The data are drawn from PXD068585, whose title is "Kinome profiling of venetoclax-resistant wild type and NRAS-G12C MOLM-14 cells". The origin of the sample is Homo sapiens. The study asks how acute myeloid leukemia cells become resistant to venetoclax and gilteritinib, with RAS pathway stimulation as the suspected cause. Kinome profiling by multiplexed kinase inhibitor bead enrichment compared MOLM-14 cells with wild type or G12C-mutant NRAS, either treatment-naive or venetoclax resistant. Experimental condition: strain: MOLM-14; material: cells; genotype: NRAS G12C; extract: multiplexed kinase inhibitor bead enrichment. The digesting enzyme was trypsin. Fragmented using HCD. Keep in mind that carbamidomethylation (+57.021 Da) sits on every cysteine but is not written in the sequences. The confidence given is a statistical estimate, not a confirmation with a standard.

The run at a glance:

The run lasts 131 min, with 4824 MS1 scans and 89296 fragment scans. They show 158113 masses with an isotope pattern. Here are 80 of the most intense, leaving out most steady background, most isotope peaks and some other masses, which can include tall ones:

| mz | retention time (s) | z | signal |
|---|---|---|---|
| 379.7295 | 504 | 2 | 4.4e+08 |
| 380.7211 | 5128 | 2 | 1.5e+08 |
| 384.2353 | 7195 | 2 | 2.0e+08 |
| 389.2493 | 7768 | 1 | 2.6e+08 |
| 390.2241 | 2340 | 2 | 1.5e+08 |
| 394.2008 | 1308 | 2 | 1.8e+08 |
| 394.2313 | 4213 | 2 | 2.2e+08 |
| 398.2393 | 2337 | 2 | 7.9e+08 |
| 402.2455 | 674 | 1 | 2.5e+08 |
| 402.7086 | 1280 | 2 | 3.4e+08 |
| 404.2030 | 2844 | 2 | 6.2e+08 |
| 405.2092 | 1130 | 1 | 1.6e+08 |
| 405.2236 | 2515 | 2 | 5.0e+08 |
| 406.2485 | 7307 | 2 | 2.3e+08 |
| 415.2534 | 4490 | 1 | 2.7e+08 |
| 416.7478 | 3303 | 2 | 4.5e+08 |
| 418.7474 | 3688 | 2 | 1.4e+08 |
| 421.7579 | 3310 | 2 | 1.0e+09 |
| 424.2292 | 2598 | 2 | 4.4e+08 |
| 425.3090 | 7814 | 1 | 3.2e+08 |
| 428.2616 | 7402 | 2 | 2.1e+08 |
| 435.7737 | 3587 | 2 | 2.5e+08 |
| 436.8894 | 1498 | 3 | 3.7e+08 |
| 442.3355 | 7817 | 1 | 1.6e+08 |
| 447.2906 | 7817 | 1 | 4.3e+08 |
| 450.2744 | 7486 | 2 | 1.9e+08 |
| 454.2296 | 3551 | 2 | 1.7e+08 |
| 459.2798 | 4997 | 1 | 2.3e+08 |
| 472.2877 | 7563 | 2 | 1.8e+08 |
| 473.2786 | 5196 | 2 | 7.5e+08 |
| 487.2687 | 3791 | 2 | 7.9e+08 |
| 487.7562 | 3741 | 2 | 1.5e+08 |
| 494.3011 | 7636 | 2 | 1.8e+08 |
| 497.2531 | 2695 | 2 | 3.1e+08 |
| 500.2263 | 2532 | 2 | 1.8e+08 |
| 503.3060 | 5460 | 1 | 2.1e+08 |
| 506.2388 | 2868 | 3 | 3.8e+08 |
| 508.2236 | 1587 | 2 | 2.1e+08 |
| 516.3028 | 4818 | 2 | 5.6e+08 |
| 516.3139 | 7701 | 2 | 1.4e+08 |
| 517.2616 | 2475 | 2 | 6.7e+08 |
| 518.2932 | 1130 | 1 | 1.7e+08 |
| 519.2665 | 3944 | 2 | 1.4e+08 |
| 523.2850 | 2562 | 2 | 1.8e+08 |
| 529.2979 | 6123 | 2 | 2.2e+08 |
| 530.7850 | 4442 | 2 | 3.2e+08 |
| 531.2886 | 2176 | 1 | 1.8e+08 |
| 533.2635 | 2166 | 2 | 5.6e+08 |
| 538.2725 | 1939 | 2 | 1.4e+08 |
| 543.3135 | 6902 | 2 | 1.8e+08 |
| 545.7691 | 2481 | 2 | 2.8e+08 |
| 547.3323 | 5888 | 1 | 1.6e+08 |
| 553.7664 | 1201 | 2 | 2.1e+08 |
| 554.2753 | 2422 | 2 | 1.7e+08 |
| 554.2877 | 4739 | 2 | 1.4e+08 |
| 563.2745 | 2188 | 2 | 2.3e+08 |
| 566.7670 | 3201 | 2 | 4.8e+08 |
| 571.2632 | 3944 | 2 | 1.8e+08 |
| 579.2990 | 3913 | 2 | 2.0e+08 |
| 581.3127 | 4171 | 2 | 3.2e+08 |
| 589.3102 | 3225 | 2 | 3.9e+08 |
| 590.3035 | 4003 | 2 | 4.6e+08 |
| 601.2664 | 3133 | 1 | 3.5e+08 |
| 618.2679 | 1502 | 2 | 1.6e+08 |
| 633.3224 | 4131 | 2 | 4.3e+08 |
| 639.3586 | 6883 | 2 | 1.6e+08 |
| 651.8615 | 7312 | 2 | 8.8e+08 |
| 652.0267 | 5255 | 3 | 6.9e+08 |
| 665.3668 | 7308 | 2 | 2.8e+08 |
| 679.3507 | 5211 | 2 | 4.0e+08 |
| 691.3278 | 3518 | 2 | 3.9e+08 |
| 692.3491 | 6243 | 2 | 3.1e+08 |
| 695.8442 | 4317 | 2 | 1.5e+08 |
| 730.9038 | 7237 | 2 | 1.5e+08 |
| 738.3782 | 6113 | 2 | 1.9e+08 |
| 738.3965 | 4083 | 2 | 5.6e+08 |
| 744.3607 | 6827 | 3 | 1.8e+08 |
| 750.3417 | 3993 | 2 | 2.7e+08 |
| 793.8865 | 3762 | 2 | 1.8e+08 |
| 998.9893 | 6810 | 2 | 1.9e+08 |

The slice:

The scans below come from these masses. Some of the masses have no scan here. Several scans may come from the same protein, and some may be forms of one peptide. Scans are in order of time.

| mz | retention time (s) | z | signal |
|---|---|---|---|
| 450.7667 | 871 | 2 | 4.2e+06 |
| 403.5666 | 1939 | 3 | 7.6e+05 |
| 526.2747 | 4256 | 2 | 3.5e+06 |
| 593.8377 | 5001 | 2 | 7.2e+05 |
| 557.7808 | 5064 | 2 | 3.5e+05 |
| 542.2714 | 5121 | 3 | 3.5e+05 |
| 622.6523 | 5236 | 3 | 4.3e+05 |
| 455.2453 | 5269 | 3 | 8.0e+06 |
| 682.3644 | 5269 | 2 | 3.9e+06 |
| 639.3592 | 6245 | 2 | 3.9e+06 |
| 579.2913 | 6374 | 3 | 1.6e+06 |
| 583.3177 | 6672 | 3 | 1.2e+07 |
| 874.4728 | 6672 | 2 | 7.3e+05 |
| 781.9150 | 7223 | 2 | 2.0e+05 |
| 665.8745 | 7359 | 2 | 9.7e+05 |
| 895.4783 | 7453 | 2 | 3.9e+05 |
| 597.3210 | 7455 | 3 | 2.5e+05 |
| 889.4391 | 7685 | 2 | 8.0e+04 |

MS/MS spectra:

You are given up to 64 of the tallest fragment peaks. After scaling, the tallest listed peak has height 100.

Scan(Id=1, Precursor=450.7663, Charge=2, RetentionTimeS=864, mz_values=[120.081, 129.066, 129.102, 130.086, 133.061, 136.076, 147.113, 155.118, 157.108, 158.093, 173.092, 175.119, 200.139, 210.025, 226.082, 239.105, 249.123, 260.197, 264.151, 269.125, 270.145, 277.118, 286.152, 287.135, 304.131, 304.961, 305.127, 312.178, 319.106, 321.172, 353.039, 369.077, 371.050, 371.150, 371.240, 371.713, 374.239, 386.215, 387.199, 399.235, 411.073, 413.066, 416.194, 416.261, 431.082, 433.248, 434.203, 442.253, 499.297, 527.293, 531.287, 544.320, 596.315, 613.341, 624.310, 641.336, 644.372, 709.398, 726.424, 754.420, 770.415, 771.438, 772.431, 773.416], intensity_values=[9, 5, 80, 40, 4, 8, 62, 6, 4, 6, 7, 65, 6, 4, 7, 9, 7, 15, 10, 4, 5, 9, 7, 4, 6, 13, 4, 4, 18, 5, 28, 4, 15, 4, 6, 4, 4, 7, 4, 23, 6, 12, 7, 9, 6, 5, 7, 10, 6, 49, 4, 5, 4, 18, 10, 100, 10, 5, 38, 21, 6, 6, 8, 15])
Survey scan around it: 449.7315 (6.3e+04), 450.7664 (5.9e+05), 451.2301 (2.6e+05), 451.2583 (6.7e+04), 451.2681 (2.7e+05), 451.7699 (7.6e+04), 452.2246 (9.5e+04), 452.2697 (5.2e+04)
Annotation: 147.113 is y1, 260.197 is y2, 374.239 is y3, 286.152 is b2, 399.235 is b3, 527.293 is b4, 264.151 is b4^2+, 641.336 is b5, 321.172 is b5^2+, 754.420 is b6, 129.102 is y1-18, 130.086 is y1-17, 269.125 is b2-17, 624.310 is b5-17, 371.240 is a3, 499.297 is a4, 613.341 is a5, 726.424 is a6, 442.253 is prec-17^2+
Best hit: REIQNLK
Posterior probability: 0.99
Protein: 5'-AMP-activated protein kinase catalytic subunit alpha-1 (PRKAA1, Q13131) (or a close relative)

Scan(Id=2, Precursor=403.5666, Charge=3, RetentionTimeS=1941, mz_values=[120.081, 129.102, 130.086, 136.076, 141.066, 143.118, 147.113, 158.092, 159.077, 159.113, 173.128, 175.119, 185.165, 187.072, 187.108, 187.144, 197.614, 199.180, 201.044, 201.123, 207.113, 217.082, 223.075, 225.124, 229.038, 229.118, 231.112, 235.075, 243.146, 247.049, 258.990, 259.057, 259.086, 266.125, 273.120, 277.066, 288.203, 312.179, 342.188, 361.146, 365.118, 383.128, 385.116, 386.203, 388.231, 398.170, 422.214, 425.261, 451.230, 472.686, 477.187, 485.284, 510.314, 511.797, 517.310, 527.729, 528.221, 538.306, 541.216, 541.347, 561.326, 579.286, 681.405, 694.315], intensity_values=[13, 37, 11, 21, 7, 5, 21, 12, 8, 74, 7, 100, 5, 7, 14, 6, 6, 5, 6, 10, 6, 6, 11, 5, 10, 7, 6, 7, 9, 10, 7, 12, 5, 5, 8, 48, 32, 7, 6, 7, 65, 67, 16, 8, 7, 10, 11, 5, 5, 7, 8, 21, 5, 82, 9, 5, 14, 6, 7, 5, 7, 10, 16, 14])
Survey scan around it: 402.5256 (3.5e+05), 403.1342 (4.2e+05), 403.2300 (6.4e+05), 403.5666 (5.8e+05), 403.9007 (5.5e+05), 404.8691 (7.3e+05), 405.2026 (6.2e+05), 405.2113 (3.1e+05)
Annotation: 175.119 is y1, 388.231 is y4, 485.284 is y5, 243.146 is y5^2+, 681.405 is y7, 511.797 is y10^2+, 561.326 is y11^2+, 187.108 is b2, 158.092 is y1-17, 159.113 is a2, 342.188 is internal GQR
Best hit: SVGQRPVPGVGR
Posterior probability: 0.99
Protein: Unconventional myosin-If (MYO1F, O00160)

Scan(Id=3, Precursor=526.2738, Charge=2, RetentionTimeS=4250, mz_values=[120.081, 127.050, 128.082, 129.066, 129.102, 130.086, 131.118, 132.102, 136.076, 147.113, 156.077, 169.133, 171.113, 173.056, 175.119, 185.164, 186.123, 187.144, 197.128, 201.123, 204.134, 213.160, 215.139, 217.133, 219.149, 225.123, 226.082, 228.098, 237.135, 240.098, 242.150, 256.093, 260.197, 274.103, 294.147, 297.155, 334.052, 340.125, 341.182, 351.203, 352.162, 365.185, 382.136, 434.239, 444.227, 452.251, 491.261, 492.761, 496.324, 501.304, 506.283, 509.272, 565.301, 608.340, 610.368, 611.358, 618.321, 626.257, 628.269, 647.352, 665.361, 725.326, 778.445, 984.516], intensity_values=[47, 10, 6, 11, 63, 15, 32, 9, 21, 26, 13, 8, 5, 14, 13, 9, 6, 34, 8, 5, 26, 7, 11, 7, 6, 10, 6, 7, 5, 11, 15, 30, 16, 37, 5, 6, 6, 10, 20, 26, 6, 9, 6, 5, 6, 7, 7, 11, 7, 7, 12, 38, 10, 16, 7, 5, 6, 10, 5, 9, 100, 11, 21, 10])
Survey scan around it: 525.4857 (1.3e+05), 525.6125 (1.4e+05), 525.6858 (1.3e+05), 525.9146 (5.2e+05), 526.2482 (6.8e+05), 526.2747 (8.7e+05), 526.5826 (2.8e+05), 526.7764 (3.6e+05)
Annotation: 147.113 is y1, 204.134 is y2, 351.203 is y3, 452.251 is y4, 509.272 is y5, 608.340 is y6, 665.361 is y7, 778.445 is y8, 173.056 is b2, 274.103 is b3, 129.102 is y1-18, 130.086 is y1-17, 186.123 is y2-18, 434.239 is y4-18, 491.261 is y5-18, 647.352 is y7-18, 256.093 is b3-18, 171.113 is internal LG, 187.144 is internal TL-28, 197.128 is internal TL-18, 215.139 is internal TL, 120.081 is immonium F
Best hit: GDTLGVGTFGK
Posterior probability: 0.99
Protein: 5'-AMP-activated protein kinase catalytic subunit alpha-1 (PRKAA1, Q13131) (or a close relative)

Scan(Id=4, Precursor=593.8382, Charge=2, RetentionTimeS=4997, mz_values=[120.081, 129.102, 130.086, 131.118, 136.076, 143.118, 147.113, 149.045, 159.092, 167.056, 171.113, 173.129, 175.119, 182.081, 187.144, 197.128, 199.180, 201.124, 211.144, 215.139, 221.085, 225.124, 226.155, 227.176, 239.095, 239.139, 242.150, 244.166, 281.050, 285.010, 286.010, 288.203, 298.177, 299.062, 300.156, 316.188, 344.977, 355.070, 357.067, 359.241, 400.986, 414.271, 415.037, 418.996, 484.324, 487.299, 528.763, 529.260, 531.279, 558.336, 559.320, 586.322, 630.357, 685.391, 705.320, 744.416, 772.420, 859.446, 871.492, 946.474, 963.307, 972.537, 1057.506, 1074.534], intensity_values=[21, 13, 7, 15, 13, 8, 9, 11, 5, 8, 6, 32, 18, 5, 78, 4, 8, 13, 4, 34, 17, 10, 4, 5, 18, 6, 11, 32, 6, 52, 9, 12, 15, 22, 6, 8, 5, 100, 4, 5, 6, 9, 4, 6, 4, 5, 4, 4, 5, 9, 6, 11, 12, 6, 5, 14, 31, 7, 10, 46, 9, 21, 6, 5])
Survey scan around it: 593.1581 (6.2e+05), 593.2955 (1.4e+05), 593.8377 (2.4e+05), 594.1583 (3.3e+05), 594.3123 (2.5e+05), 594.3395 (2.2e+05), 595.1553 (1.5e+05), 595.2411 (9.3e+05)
Annotation: 147.113 is y1, 244.166 is y2, 414.271 is y4, 586.322 is y6, 685.391 is y7, 772.420 is y8, 871.492 is y9, 972.537 is y10, 215.139 is b2, 316.188 is b3, 129.102 is y1-18, 130.086 is y1-17, 226.155 is y2-18, 197.128 is b2-18, 298.177 is b3-18, 187.144 is a2
Best hit: TLTVSVGDGLPK
Posterior probability: 0.99
Protein: Unconventional myosin-If (MYO1F, O00160)
Probable co-eluting peptide: IQSDWAQALR, charge 2, m/z 594.31; its peaks: 175.119 is y1, 242.150 is b2, 288.203 is y2, 359.241 is y3, 487.299 is y4, 558.336 is y5, 744.416 is y6, 859.446 is y7, 946.474 is y8, 1074.534 is y9

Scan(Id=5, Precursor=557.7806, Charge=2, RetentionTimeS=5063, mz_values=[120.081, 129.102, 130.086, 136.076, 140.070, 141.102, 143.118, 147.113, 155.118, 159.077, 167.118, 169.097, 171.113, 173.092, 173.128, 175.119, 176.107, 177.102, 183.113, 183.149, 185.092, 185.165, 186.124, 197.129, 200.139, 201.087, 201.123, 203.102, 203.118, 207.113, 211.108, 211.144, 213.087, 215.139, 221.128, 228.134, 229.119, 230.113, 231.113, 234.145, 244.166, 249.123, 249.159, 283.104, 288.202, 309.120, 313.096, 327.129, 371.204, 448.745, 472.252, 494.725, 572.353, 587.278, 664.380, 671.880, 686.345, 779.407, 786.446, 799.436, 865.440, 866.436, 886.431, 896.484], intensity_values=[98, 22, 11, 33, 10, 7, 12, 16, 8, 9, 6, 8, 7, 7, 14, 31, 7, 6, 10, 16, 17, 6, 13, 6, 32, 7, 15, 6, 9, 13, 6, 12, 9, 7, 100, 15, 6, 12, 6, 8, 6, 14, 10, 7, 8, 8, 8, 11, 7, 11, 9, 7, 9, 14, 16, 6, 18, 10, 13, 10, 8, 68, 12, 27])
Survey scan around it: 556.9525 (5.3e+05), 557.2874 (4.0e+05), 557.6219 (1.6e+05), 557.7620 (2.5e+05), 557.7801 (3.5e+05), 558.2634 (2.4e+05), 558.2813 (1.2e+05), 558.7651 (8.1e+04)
Annotation: 175.119 is y1, 664.380 is y5, 779.407 is y6, 866.436 is y7, 249.123 is b2, 231.113 is b2-18, 221.128 is a2, 120.081 is immonium F
Best hit: TFSDTLQFR
Posterior probability: 0.98
Protein: Unconventional myosin-If (MYO1F, O00160)

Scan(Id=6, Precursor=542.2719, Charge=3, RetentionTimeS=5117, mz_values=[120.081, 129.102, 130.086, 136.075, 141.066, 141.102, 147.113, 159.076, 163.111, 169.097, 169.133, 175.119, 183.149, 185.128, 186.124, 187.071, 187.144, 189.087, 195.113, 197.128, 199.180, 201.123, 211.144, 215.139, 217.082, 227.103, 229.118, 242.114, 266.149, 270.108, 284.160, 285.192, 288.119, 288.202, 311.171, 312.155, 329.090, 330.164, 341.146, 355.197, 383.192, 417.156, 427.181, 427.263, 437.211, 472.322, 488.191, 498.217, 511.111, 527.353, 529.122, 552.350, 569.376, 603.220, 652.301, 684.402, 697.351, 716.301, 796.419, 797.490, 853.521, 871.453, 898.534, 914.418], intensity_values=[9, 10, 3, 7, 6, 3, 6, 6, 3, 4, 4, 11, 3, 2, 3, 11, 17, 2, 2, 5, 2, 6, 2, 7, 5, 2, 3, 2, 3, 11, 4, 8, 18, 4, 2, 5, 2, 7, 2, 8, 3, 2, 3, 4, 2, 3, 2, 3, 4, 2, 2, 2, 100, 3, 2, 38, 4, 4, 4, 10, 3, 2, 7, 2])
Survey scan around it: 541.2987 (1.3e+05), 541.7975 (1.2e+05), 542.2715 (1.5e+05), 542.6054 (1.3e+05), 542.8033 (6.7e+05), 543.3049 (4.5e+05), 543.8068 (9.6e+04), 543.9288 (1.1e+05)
Annotation: 417.156 is y3, 488.191 is y4, 603.220 is y5, 716.301 is y6, 229.118 is b2, 697.351 is b6, 796.419 is b7, 652.301 is y6-64, 201.123 is a2
Best hit: DLKPENVLLDAHM(ox)N
Posterior probability: 0.85
Protein: 5'-AMP-activated protein kinase catalytic subunit alpha-1 (PRKAA1, Q13131) (or a close relative)

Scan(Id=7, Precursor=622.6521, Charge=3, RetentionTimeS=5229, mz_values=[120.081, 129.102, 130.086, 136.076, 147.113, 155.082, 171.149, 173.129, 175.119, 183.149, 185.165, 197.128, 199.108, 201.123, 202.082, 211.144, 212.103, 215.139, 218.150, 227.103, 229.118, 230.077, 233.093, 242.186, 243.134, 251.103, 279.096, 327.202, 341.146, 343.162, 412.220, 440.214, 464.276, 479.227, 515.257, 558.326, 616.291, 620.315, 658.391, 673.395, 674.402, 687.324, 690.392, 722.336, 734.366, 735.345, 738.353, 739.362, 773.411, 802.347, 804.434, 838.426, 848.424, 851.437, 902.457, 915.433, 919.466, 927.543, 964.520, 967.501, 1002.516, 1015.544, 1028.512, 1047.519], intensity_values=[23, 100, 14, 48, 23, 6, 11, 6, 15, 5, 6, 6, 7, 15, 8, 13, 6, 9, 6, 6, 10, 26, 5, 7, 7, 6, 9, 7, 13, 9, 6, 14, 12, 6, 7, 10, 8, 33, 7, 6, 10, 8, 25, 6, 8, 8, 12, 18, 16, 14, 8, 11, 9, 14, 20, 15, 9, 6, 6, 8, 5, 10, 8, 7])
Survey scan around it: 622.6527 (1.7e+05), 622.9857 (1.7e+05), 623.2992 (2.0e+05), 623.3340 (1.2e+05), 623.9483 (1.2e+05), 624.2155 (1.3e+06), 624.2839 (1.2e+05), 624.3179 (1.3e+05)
Annotation: 147.113 is y1, 218.150 is y2, 479.227 is y4, 616.291 is y5, 687.324 is y6, 802.347 is y7, 915.433 is y8, 1028.512 is y9, 734.366 is y13^2+, 739.362 is b6, 838.426 is b7, 129.102 is y1-18, 130.086 is y1-17, 201.123 is y2-17, 738.353 is y7-64, 851.437 is y8-64, 964.520 is y9-64, 722.336 is b6-17, 243.134 is a2, 327.202 is internal NVL, 341.146 is internal PEN, 343.162 is internal ENV, 440.214 is internal PENV
Best hit: (ac)-DLKPENVLLDAHM(ox)NAK
Posterior probability: 0.85
Protein: 5'-AMP-activated protein kinase catalytic subunit alpha-1 (PRKAA1, Q13131) (or a close relative)

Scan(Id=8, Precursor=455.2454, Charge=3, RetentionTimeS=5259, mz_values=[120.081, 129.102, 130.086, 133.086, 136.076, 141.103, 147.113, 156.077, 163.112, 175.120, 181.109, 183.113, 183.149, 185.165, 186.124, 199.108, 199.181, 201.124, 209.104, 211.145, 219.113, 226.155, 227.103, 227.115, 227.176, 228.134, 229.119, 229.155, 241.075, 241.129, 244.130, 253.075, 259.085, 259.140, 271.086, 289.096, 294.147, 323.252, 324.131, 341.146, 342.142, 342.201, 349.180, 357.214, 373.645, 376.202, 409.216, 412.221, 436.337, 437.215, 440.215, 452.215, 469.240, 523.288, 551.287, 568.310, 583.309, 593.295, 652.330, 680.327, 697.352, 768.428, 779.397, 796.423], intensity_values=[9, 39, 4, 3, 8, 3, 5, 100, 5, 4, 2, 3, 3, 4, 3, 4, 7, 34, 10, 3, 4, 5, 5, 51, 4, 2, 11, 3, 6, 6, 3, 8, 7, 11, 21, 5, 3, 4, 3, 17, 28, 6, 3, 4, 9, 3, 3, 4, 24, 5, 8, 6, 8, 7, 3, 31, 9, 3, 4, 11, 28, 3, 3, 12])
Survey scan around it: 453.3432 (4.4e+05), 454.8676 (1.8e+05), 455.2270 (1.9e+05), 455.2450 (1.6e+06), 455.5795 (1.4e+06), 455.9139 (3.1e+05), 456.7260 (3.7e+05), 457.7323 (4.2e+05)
Compared with scan 6, the neutral mass is about 261.08 Da lighter. Recurring here: scan 6's b2, b6 and b7. Shifted by that mass: scan 6's y3 to 156.077 (y1 here), y4 to 227.115 (y2 here), y5 to 342.142 (y3 here).
Annotation: 156.077 is y1, 227.115 is y2, 342.142 is y3, 568.310 is y5, 229.119 is b2, 357.214 is b3, 583.309 is b5, 697.352 is b6, 349.180 is b6^2+, 796.423 is b7, 209.104 is y2-18, 324.131 is y3-18, 437.215 is y4-18, 219.113 is y4-18^2+, 680.327 is b6-17, 779.397 is b7-17, 201.124 is a2, 768.428 is a7, 199.108 is internal PE-28, 199.181 is internal LL-28, 226.155 is internal KP, 227.103 is internal PE, 227.176 is internal LL, 341.146 is internal PEN, 342.201 is internal LLD, 440.215 is internal PENV, 469.240 is internal KPEN
Best hit: DLKPENVLLDAH
Posterior probability: 0.99
Protein: 5'-AMP-activated protein kinase catalytic subunit alpha-1 (PRKAA1, Q13131) (or a close relative)

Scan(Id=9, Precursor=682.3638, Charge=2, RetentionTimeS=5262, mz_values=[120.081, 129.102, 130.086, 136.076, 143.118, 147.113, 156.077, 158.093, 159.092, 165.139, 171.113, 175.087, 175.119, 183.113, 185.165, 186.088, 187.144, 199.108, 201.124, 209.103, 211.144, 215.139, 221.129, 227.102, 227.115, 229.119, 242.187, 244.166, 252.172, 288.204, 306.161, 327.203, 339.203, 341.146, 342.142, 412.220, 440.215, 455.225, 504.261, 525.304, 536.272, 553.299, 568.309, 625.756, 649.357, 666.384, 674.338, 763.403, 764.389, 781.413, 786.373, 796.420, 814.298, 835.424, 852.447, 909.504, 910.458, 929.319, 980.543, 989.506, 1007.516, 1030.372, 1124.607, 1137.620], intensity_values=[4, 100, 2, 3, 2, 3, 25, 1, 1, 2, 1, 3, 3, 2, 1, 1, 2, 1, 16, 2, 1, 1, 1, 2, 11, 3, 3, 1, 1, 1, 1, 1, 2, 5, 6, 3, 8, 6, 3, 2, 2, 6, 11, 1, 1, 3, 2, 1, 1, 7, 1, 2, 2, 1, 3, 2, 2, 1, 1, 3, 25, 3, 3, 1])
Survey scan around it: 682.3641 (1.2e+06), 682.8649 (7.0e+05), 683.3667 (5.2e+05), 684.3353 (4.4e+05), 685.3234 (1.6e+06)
Same neutral mass as scan 8, in a different charge state and at about the same time. Shared peaks include that scan's b2, b7, y1, y2, y3 and y5.
Annotation: 156.077 is y1, 227.115 is y2, 342.142 is y3, 455.225 is y4, 568.309 is y5, 910.458 is y8, 1007.516 is y9, 504.261 is y9^2+, 229.119 is b2, 796.420 is b7, 909.504 is b8, 1137.620 is b10, 209.103 is y2-18, 763.403 is y7-18, 764.389 is y7-17, 989.506 is y9-18, 339.203 is b3-18, 201.124 is a2, 327.203 is internal NVL, 341.146 is internal PEN, 440.215 is internal PENV, 553.299 is internal PENVL, 666.384 is internal PENVLL
Best hit: DLKPENVLLDAH
Posterior probability: 0.99
Protein: 5'-AMP-activated protein kinase catalytic subunit alpha-1 (PRKAA1, Q13131) (or a close relative)

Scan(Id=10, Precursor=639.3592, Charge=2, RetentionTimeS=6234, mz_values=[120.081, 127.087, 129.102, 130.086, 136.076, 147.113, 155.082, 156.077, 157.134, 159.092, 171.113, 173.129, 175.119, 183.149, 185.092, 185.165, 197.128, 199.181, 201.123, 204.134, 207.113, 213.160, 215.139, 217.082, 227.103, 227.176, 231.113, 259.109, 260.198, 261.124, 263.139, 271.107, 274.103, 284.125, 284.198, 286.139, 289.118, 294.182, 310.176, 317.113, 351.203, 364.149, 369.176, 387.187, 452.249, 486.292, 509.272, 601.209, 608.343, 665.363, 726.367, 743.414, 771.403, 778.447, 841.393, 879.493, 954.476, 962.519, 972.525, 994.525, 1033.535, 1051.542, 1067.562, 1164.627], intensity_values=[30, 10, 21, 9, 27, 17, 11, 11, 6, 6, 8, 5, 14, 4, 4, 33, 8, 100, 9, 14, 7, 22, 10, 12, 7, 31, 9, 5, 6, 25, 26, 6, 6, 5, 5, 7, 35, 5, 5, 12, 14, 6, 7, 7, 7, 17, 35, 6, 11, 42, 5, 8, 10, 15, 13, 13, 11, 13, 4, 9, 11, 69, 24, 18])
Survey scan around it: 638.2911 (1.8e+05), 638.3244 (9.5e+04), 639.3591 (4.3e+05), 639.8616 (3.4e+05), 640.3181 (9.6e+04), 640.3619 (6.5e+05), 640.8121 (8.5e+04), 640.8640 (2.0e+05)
Relative to scan 3, this peptide measures about 226.17 Da heavier. The peaks in common include that scan's y1, y2, y3, y4, y5, y6, y7 and y8.
Annotation: 147.113 is y1, 204.134 is y2, 351.203 is y3, 452.249 is y4, 509.272 is y5, 608.343 is y6, 665.363 is y7, 778.447 is y8, 879.493 is y9, 994.525 is y10, 1051.542 is y11, 1164.627 is y12, 227.176 is b2, 284.198 is b3, 129.102 is y1-18, 130.086 is y1-17, 1033.535 is y11-18, 199.181 is a2, 171.113 is internal LG, 197.128 is internal TL-18, 215.139 is internal TL, 217.082 is internal DT, 274.103 is internal GDT, 286.139 is internal LGD, 387.187 is internal LGDT, 120.081 is immonium F
Best hit: ILGDTLGVGTFGK
Posterior probability: 0.99
Protein: 5'-AMP-activated protein kinase catalytic subunit alpha-1 (PRKAA1, Q13131)

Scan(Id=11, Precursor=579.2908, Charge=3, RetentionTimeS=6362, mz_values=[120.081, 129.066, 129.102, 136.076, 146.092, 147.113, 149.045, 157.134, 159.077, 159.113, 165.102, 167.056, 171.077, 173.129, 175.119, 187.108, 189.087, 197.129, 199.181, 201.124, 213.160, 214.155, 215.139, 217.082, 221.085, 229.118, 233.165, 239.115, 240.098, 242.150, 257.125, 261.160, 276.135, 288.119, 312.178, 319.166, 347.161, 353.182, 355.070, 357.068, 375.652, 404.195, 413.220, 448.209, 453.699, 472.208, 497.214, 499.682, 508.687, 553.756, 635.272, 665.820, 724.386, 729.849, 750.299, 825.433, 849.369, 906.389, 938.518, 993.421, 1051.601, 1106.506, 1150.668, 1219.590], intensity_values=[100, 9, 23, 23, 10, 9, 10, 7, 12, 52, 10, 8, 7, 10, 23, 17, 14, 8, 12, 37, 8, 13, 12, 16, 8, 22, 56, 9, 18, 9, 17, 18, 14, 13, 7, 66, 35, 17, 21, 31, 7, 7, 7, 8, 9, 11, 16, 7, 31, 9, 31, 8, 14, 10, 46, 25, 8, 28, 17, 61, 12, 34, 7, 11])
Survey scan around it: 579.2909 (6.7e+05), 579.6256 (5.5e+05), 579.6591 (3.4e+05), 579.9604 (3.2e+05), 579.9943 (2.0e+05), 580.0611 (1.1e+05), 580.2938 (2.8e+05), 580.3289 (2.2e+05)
Annotation: 175.119 is y1, 312.178 is y2, 472.208 is y3, 635.272 is y4, 750.299 is y5, 375.652 is y5^2+, 849.369 is y6, 906.389 is y7, 453.699 is y7^2+, 993.421 is y8, 497.214 is y8^2+, 1106.506 is y9, 553.756 is y9^2+, 1219.590 is y10, 261.160 is b2, 665.820 is y11-17^2+, 729.849 is y12-17^2+, 233.165 is a2, 173.129 is internal LS-28, 201.124 is internal LS, 214.155 is internal QI-28, 242.150 is internal QI, 257.125 is internal QQ, 276.135 is internal FQ, 404.195 is internal FQQ, 120.081 is immonium F, 136.076 is immonium Y
Best hit: LFQQILSGVDYCHR
Posterior probability: 0.99
Protein: 5'-AMP-activated protein kinase catalytic subunit alpha-1 (PRKAA1, Q13131)
Probable co-eluting peptide: SVTGEIVLITGAGHGIGR, charge 3, m/z 579.66; its peaks: 187.108 is b2, 724.386 is y8, 825.433 is y9, 938.518 is y10, 1051.601 is y11, 1150.668 is y12

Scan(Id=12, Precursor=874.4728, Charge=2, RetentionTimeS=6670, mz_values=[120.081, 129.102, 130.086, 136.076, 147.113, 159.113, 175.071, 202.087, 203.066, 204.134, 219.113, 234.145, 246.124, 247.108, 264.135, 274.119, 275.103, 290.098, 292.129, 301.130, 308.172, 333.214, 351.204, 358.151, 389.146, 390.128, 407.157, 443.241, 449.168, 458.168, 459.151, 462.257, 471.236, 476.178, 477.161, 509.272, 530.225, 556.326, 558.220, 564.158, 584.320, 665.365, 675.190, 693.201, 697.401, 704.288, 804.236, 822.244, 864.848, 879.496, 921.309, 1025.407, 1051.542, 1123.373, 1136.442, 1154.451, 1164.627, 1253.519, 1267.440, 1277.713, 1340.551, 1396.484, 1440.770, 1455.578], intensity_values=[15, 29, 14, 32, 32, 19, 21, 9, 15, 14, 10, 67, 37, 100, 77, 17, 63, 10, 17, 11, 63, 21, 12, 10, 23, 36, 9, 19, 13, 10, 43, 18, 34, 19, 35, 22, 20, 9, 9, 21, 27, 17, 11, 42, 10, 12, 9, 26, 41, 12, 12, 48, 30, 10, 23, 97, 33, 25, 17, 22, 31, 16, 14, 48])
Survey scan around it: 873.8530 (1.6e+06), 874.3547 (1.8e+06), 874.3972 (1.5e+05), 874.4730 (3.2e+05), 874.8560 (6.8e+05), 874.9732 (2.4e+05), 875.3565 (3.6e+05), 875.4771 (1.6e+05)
Against scan 10, this peptide measures about 470.23 Da heavier. Recurring here: scan 10's y1, y2, y3, y5, y7, y9, y11 and y12. Moved by the same mass: scan 10's b2 to 697.401 (b6 here).
Annotation: 147.113 is y1, 204.134 is y2, 351.204 is y3, 509.272 is y5, 665.365 is y7, 879.496 is y9, 1051.542 is y11, 1164.627 is y12, 1277.713 is y13, 1440.770 is y14, 308.172 is b3, 471.236 is b4, 584.320 is b5, 697.401 is b6, 129.102 is y1-18, 130.086 is y1-17, 443.241 is a4, 556.326 is a5, 358.151 is internal GHY, 120.081 is immonium F, 136.076 is immonium Y
Best hit: IGHYILGDTLGVGTFGK
Posterior probability: 0.99
Protein: 5'-AMP-activated protein kinase catalytic subunit alpha-1 (PRKAA1, Q13131)

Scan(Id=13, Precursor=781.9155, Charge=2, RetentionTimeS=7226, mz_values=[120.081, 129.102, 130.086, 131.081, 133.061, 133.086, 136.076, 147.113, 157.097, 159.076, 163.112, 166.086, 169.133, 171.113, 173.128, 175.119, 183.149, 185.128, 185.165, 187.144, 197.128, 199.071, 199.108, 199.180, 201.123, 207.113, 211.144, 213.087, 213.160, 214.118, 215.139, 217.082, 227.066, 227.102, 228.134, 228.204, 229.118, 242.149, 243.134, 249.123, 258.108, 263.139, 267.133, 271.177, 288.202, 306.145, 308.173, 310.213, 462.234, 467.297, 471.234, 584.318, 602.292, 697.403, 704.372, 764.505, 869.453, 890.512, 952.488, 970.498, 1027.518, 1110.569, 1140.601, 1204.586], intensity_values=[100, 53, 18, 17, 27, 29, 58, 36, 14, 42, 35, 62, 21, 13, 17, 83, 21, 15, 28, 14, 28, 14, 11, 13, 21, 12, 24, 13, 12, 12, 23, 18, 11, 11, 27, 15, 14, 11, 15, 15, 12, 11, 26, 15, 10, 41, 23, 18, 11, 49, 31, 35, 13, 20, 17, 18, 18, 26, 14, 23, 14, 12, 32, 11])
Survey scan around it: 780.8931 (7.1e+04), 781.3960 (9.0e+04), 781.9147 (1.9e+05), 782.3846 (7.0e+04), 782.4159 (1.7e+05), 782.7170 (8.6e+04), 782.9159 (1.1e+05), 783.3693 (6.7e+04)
Against scan 12, this peptide measures about 185.11 Da lighter. Shared peaks include that scan's b3, b4, b5 and b6. Moved by the same mass: that scan's y3 to 166.086 (y1 here).
Annotation: 166.086 is y1, 267.133 is y2, 171.113 is b2, 308.173 is b3, 471.234 is b4, 584.318 is b5, 697.403 is b6, 869.453 is b8, 970.498 is b9, 1140.601 is b11, 249.123 is y2-18, 306.145 is y3-18, 462.234 is y5-18, 952.488 is b9-18, 214.118 is internal GVG, 120.081 is immonium F, 136.076 is immonium Y
Best hit: IGHYILGDTLGVGTF
Posterior probability: 0.99
Protein: 5'-AMP-activated protein kinase catalytic subunit alpha-1 (PRKAA1, Q13131)

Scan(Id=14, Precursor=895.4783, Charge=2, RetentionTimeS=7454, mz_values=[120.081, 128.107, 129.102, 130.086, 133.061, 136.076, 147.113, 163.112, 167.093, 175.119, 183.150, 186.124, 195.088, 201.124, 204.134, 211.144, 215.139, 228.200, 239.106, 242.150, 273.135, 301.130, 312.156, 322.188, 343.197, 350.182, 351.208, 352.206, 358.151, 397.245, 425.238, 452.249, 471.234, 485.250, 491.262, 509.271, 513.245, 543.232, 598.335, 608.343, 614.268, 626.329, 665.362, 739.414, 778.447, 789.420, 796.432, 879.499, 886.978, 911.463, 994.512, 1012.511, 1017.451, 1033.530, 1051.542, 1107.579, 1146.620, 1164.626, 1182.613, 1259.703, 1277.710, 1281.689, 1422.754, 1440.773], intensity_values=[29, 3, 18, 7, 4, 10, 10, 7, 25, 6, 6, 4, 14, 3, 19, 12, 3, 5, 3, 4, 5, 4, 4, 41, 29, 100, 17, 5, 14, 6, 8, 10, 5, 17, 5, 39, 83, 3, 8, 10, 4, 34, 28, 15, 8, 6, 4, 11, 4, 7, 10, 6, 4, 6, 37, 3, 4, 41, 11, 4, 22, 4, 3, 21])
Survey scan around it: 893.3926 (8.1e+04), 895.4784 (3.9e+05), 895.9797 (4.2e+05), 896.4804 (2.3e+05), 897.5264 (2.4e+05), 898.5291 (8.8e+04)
Relative to scan 12, this peptide measures about 42.01 Da heavier. Shared peaks include that scan's y2, y5, y7, y9, y11, y12, y13 and y14. Shifted by that mass: that scan's b3 to 350.182, b4 to 513.245, b5 to 626.329, b6 to 739.414.
Annotation: 147.113 is y1, 204.134 is y2, 452.249 is y4, 509.271 is y5, 608.343 is y6, 665.362 is y7, 778.447 is y8, 879.499 is y9, 994.512 is y10, 1051.542 is y11, 1164.626 is y12, 1277.710 is y13, 1440.773 is y14, 789.420 is y15^2+, 350.182 is b3, 513.245 is b4, 626.329 is b5, 739.414 is b6, 796.432 is b7, 911.463 is b8, 1012.511 is b9, 1182.613 is b11, 1281.689 is b12, 129.102 is y1-18, 130.086 is y1-17, 186.124 is y2-18, 491.262 is y5-18, 1033.530 is y11-18, 1146.620 is y12-18, 1259.703 is y13-18, 1422.754 is y14-18, 1107.579 is b10-18, 128.107 is a1, 322.188 is a3, 485.250 is a4, 598.335 is a5, 167.093 is internal GH-28, 195.088 is internal GH, 215.139 is internal TL, 273.135 is internal HY-28, 301.130 is internal HY, 358.151 is internal GHY, 471.234 is internal GHYI, 120.081 is immonium F, 136.076 is immonium Y
Best hit: (ac)-IGHYILGDTLGVGTFGK
Posterior probability: 0.85
Protein: 5'-AMP-activated protein kinase catalytic subunit alpha-1 (PRKAA1, Q13131)

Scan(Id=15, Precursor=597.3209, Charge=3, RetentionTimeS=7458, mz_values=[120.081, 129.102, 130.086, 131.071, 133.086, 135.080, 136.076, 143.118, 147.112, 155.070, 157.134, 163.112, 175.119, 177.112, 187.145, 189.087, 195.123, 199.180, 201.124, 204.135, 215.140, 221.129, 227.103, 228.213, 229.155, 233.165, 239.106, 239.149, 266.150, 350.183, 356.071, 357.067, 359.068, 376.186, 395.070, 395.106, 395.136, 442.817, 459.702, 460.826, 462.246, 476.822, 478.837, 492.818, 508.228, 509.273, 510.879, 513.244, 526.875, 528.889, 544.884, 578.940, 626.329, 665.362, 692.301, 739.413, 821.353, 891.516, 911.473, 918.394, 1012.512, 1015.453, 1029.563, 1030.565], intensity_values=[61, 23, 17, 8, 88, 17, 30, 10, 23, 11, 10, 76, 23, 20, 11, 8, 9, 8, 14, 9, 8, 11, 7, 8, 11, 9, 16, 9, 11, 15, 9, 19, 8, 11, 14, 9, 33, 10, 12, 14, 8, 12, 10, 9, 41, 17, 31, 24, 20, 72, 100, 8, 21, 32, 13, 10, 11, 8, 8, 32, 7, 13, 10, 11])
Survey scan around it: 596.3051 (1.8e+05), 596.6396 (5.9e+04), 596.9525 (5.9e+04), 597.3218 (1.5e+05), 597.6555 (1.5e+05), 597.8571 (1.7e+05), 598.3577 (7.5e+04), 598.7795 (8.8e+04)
Same neutral mass as scan 14, at another charge and at about the same time. Recurring here: that scan's b5, b6, b8, b9, y1, y2, y5 and y7.
Annotation: 147.112 is y1, 204.135 is y2, 509.273 is y5, 665.362 is y7, 350.183 is b3, 513.244 is b4, 626.329 is b5, 739.413 is b6, 911.473 is b8, 1012.512 is b9, 129.102 is y1-18, 130.086 is y1-17, 120.081 is immonium F, 136.076 is immonium Y
Best hit: (ac)-IGHYILGDTLGVGTFGK
Posterior probability: 0.80
Protein: 5'-AMP-activated protein kinase catalytic subunit alpha-1 (PRKAA1, Q13131), if the peptide is right

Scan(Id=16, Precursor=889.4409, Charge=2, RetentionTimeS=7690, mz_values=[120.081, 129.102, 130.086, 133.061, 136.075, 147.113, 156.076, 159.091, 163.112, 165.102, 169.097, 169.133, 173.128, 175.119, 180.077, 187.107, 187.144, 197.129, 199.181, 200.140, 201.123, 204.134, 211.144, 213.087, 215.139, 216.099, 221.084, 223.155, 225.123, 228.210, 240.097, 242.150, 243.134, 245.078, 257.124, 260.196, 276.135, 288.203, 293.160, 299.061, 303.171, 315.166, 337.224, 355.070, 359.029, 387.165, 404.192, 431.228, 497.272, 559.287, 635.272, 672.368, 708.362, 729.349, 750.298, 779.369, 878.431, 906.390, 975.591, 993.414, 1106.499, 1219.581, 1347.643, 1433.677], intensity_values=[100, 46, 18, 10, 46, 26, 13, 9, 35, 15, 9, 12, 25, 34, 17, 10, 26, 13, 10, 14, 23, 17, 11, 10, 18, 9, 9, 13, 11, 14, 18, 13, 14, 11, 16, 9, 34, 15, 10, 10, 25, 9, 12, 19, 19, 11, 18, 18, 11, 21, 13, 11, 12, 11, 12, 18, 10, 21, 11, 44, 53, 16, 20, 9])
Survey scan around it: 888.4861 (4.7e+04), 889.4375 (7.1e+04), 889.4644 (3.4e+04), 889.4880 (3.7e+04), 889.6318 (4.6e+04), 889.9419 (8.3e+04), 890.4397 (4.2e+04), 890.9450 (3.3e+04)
Compared with scan 11, this peptide measures about 42.02 Da heavier. The peaks in common include that scan's y1, y4, y5, y7, y8, y9 and y10. Moved by the same mass: that scan's b2 to 303.171.
Annotation: 175.119 is y1, 635.272 is y4, 750.298 is y5, 906.390 is y7, 993.414 is y8, 1106.499 is y9, 1219.581 is y10, 1347.643 is y11, 303.171 is b2, 431.228 is b3, 559.287 is b4, 672.368 is b5, 729.349 is y12-18^2+, 404.192 is internal FQQ, 120.081 is immonium F, 136.075 is immonium Y
Best hit: (ac)-LFQQILSGVDYCHR
Posterior probability: 0.85
Protein: 5'-AMP-activated protein kinase catalytic subunit alpha-1 (PRKAA1, Q13131)

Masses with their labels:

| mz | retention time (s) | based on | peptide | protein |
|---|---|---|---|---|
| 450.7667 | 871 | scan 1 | REIQNLK | PRKAA1 (or a close relative) |
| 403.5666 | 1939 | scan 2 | SVGQRPVPGVGR | MYO1F |
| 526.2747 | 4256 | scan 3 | GDTLGVGTFGK | PRKAA1 (or a close relative) |
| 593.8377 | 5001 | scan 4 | TLTVSVGDGLPK | MYO1F |
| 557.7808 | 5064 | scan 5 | TFSDTLQFR | MYO1F |
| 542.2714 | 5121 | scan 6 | DLKPENVLLDAHM(ox)N | PRKAA1 (or a close relative) |
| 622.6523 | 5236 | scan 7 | (ac)-DLKPENVLLDAHM(ox)NAK | PRKAA1 (or a close relative) |
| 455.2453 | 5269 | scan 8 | DLKPENVLLDAH | PRKAA1 (or a close relative) |
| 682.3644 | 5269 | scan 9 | DLKPENVLLDAH | PRKAA1 (or a close relative) |
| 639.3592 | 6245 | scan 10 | ILGDTLGVGTFGK | PRKAA1 |
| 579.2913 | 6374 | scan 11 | LFQQILSGVDYCHR | PRKAA1 |
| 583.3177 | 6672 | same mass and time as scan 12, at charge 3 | IGHYILGDTLGVGTFGK | PRKAA1 |
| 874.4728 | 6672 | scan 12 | IGHYILGDTLGVGTFGK | PRKAA1 |
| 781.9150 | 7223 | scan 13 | IGHYILGDTLGVGTF | PRKAA1 |
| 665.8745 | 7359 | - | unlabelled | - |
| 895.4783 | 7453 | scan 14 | (ac)-IGHYILGDTLGVGTFGK | PRKAA1 |
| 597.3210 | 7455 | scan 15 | (ac)-IGHYILGDTLGVGTFGK (uncertain) | PRKAA1, if the peptide is right |
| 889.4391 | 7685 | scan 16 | (ac)-LFQQILSGVDYCHR | PRKAA1 |

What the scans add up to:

- Scans 1, 3, 6, 7, 8, 9, 10, 11, 12, 13, 14 and 16: 9 peptides of 5'-AMP-activated protein kinase catalytic subunit alpha-1 (PRKAA1, Q13131). These scans cover residues 24-40, 74-80, 130-143 and 150-165 of its 559 residues. 5 of the peptides could also come from a close relative. Scan 15 may belong here too.
- Scans 2, 4 and 5: 3 peptides of Unconventional myosin-If (MYO1F, O00160). These scans cover residues 870-878, 910-921 and 1023-1034 of its 1098 residues.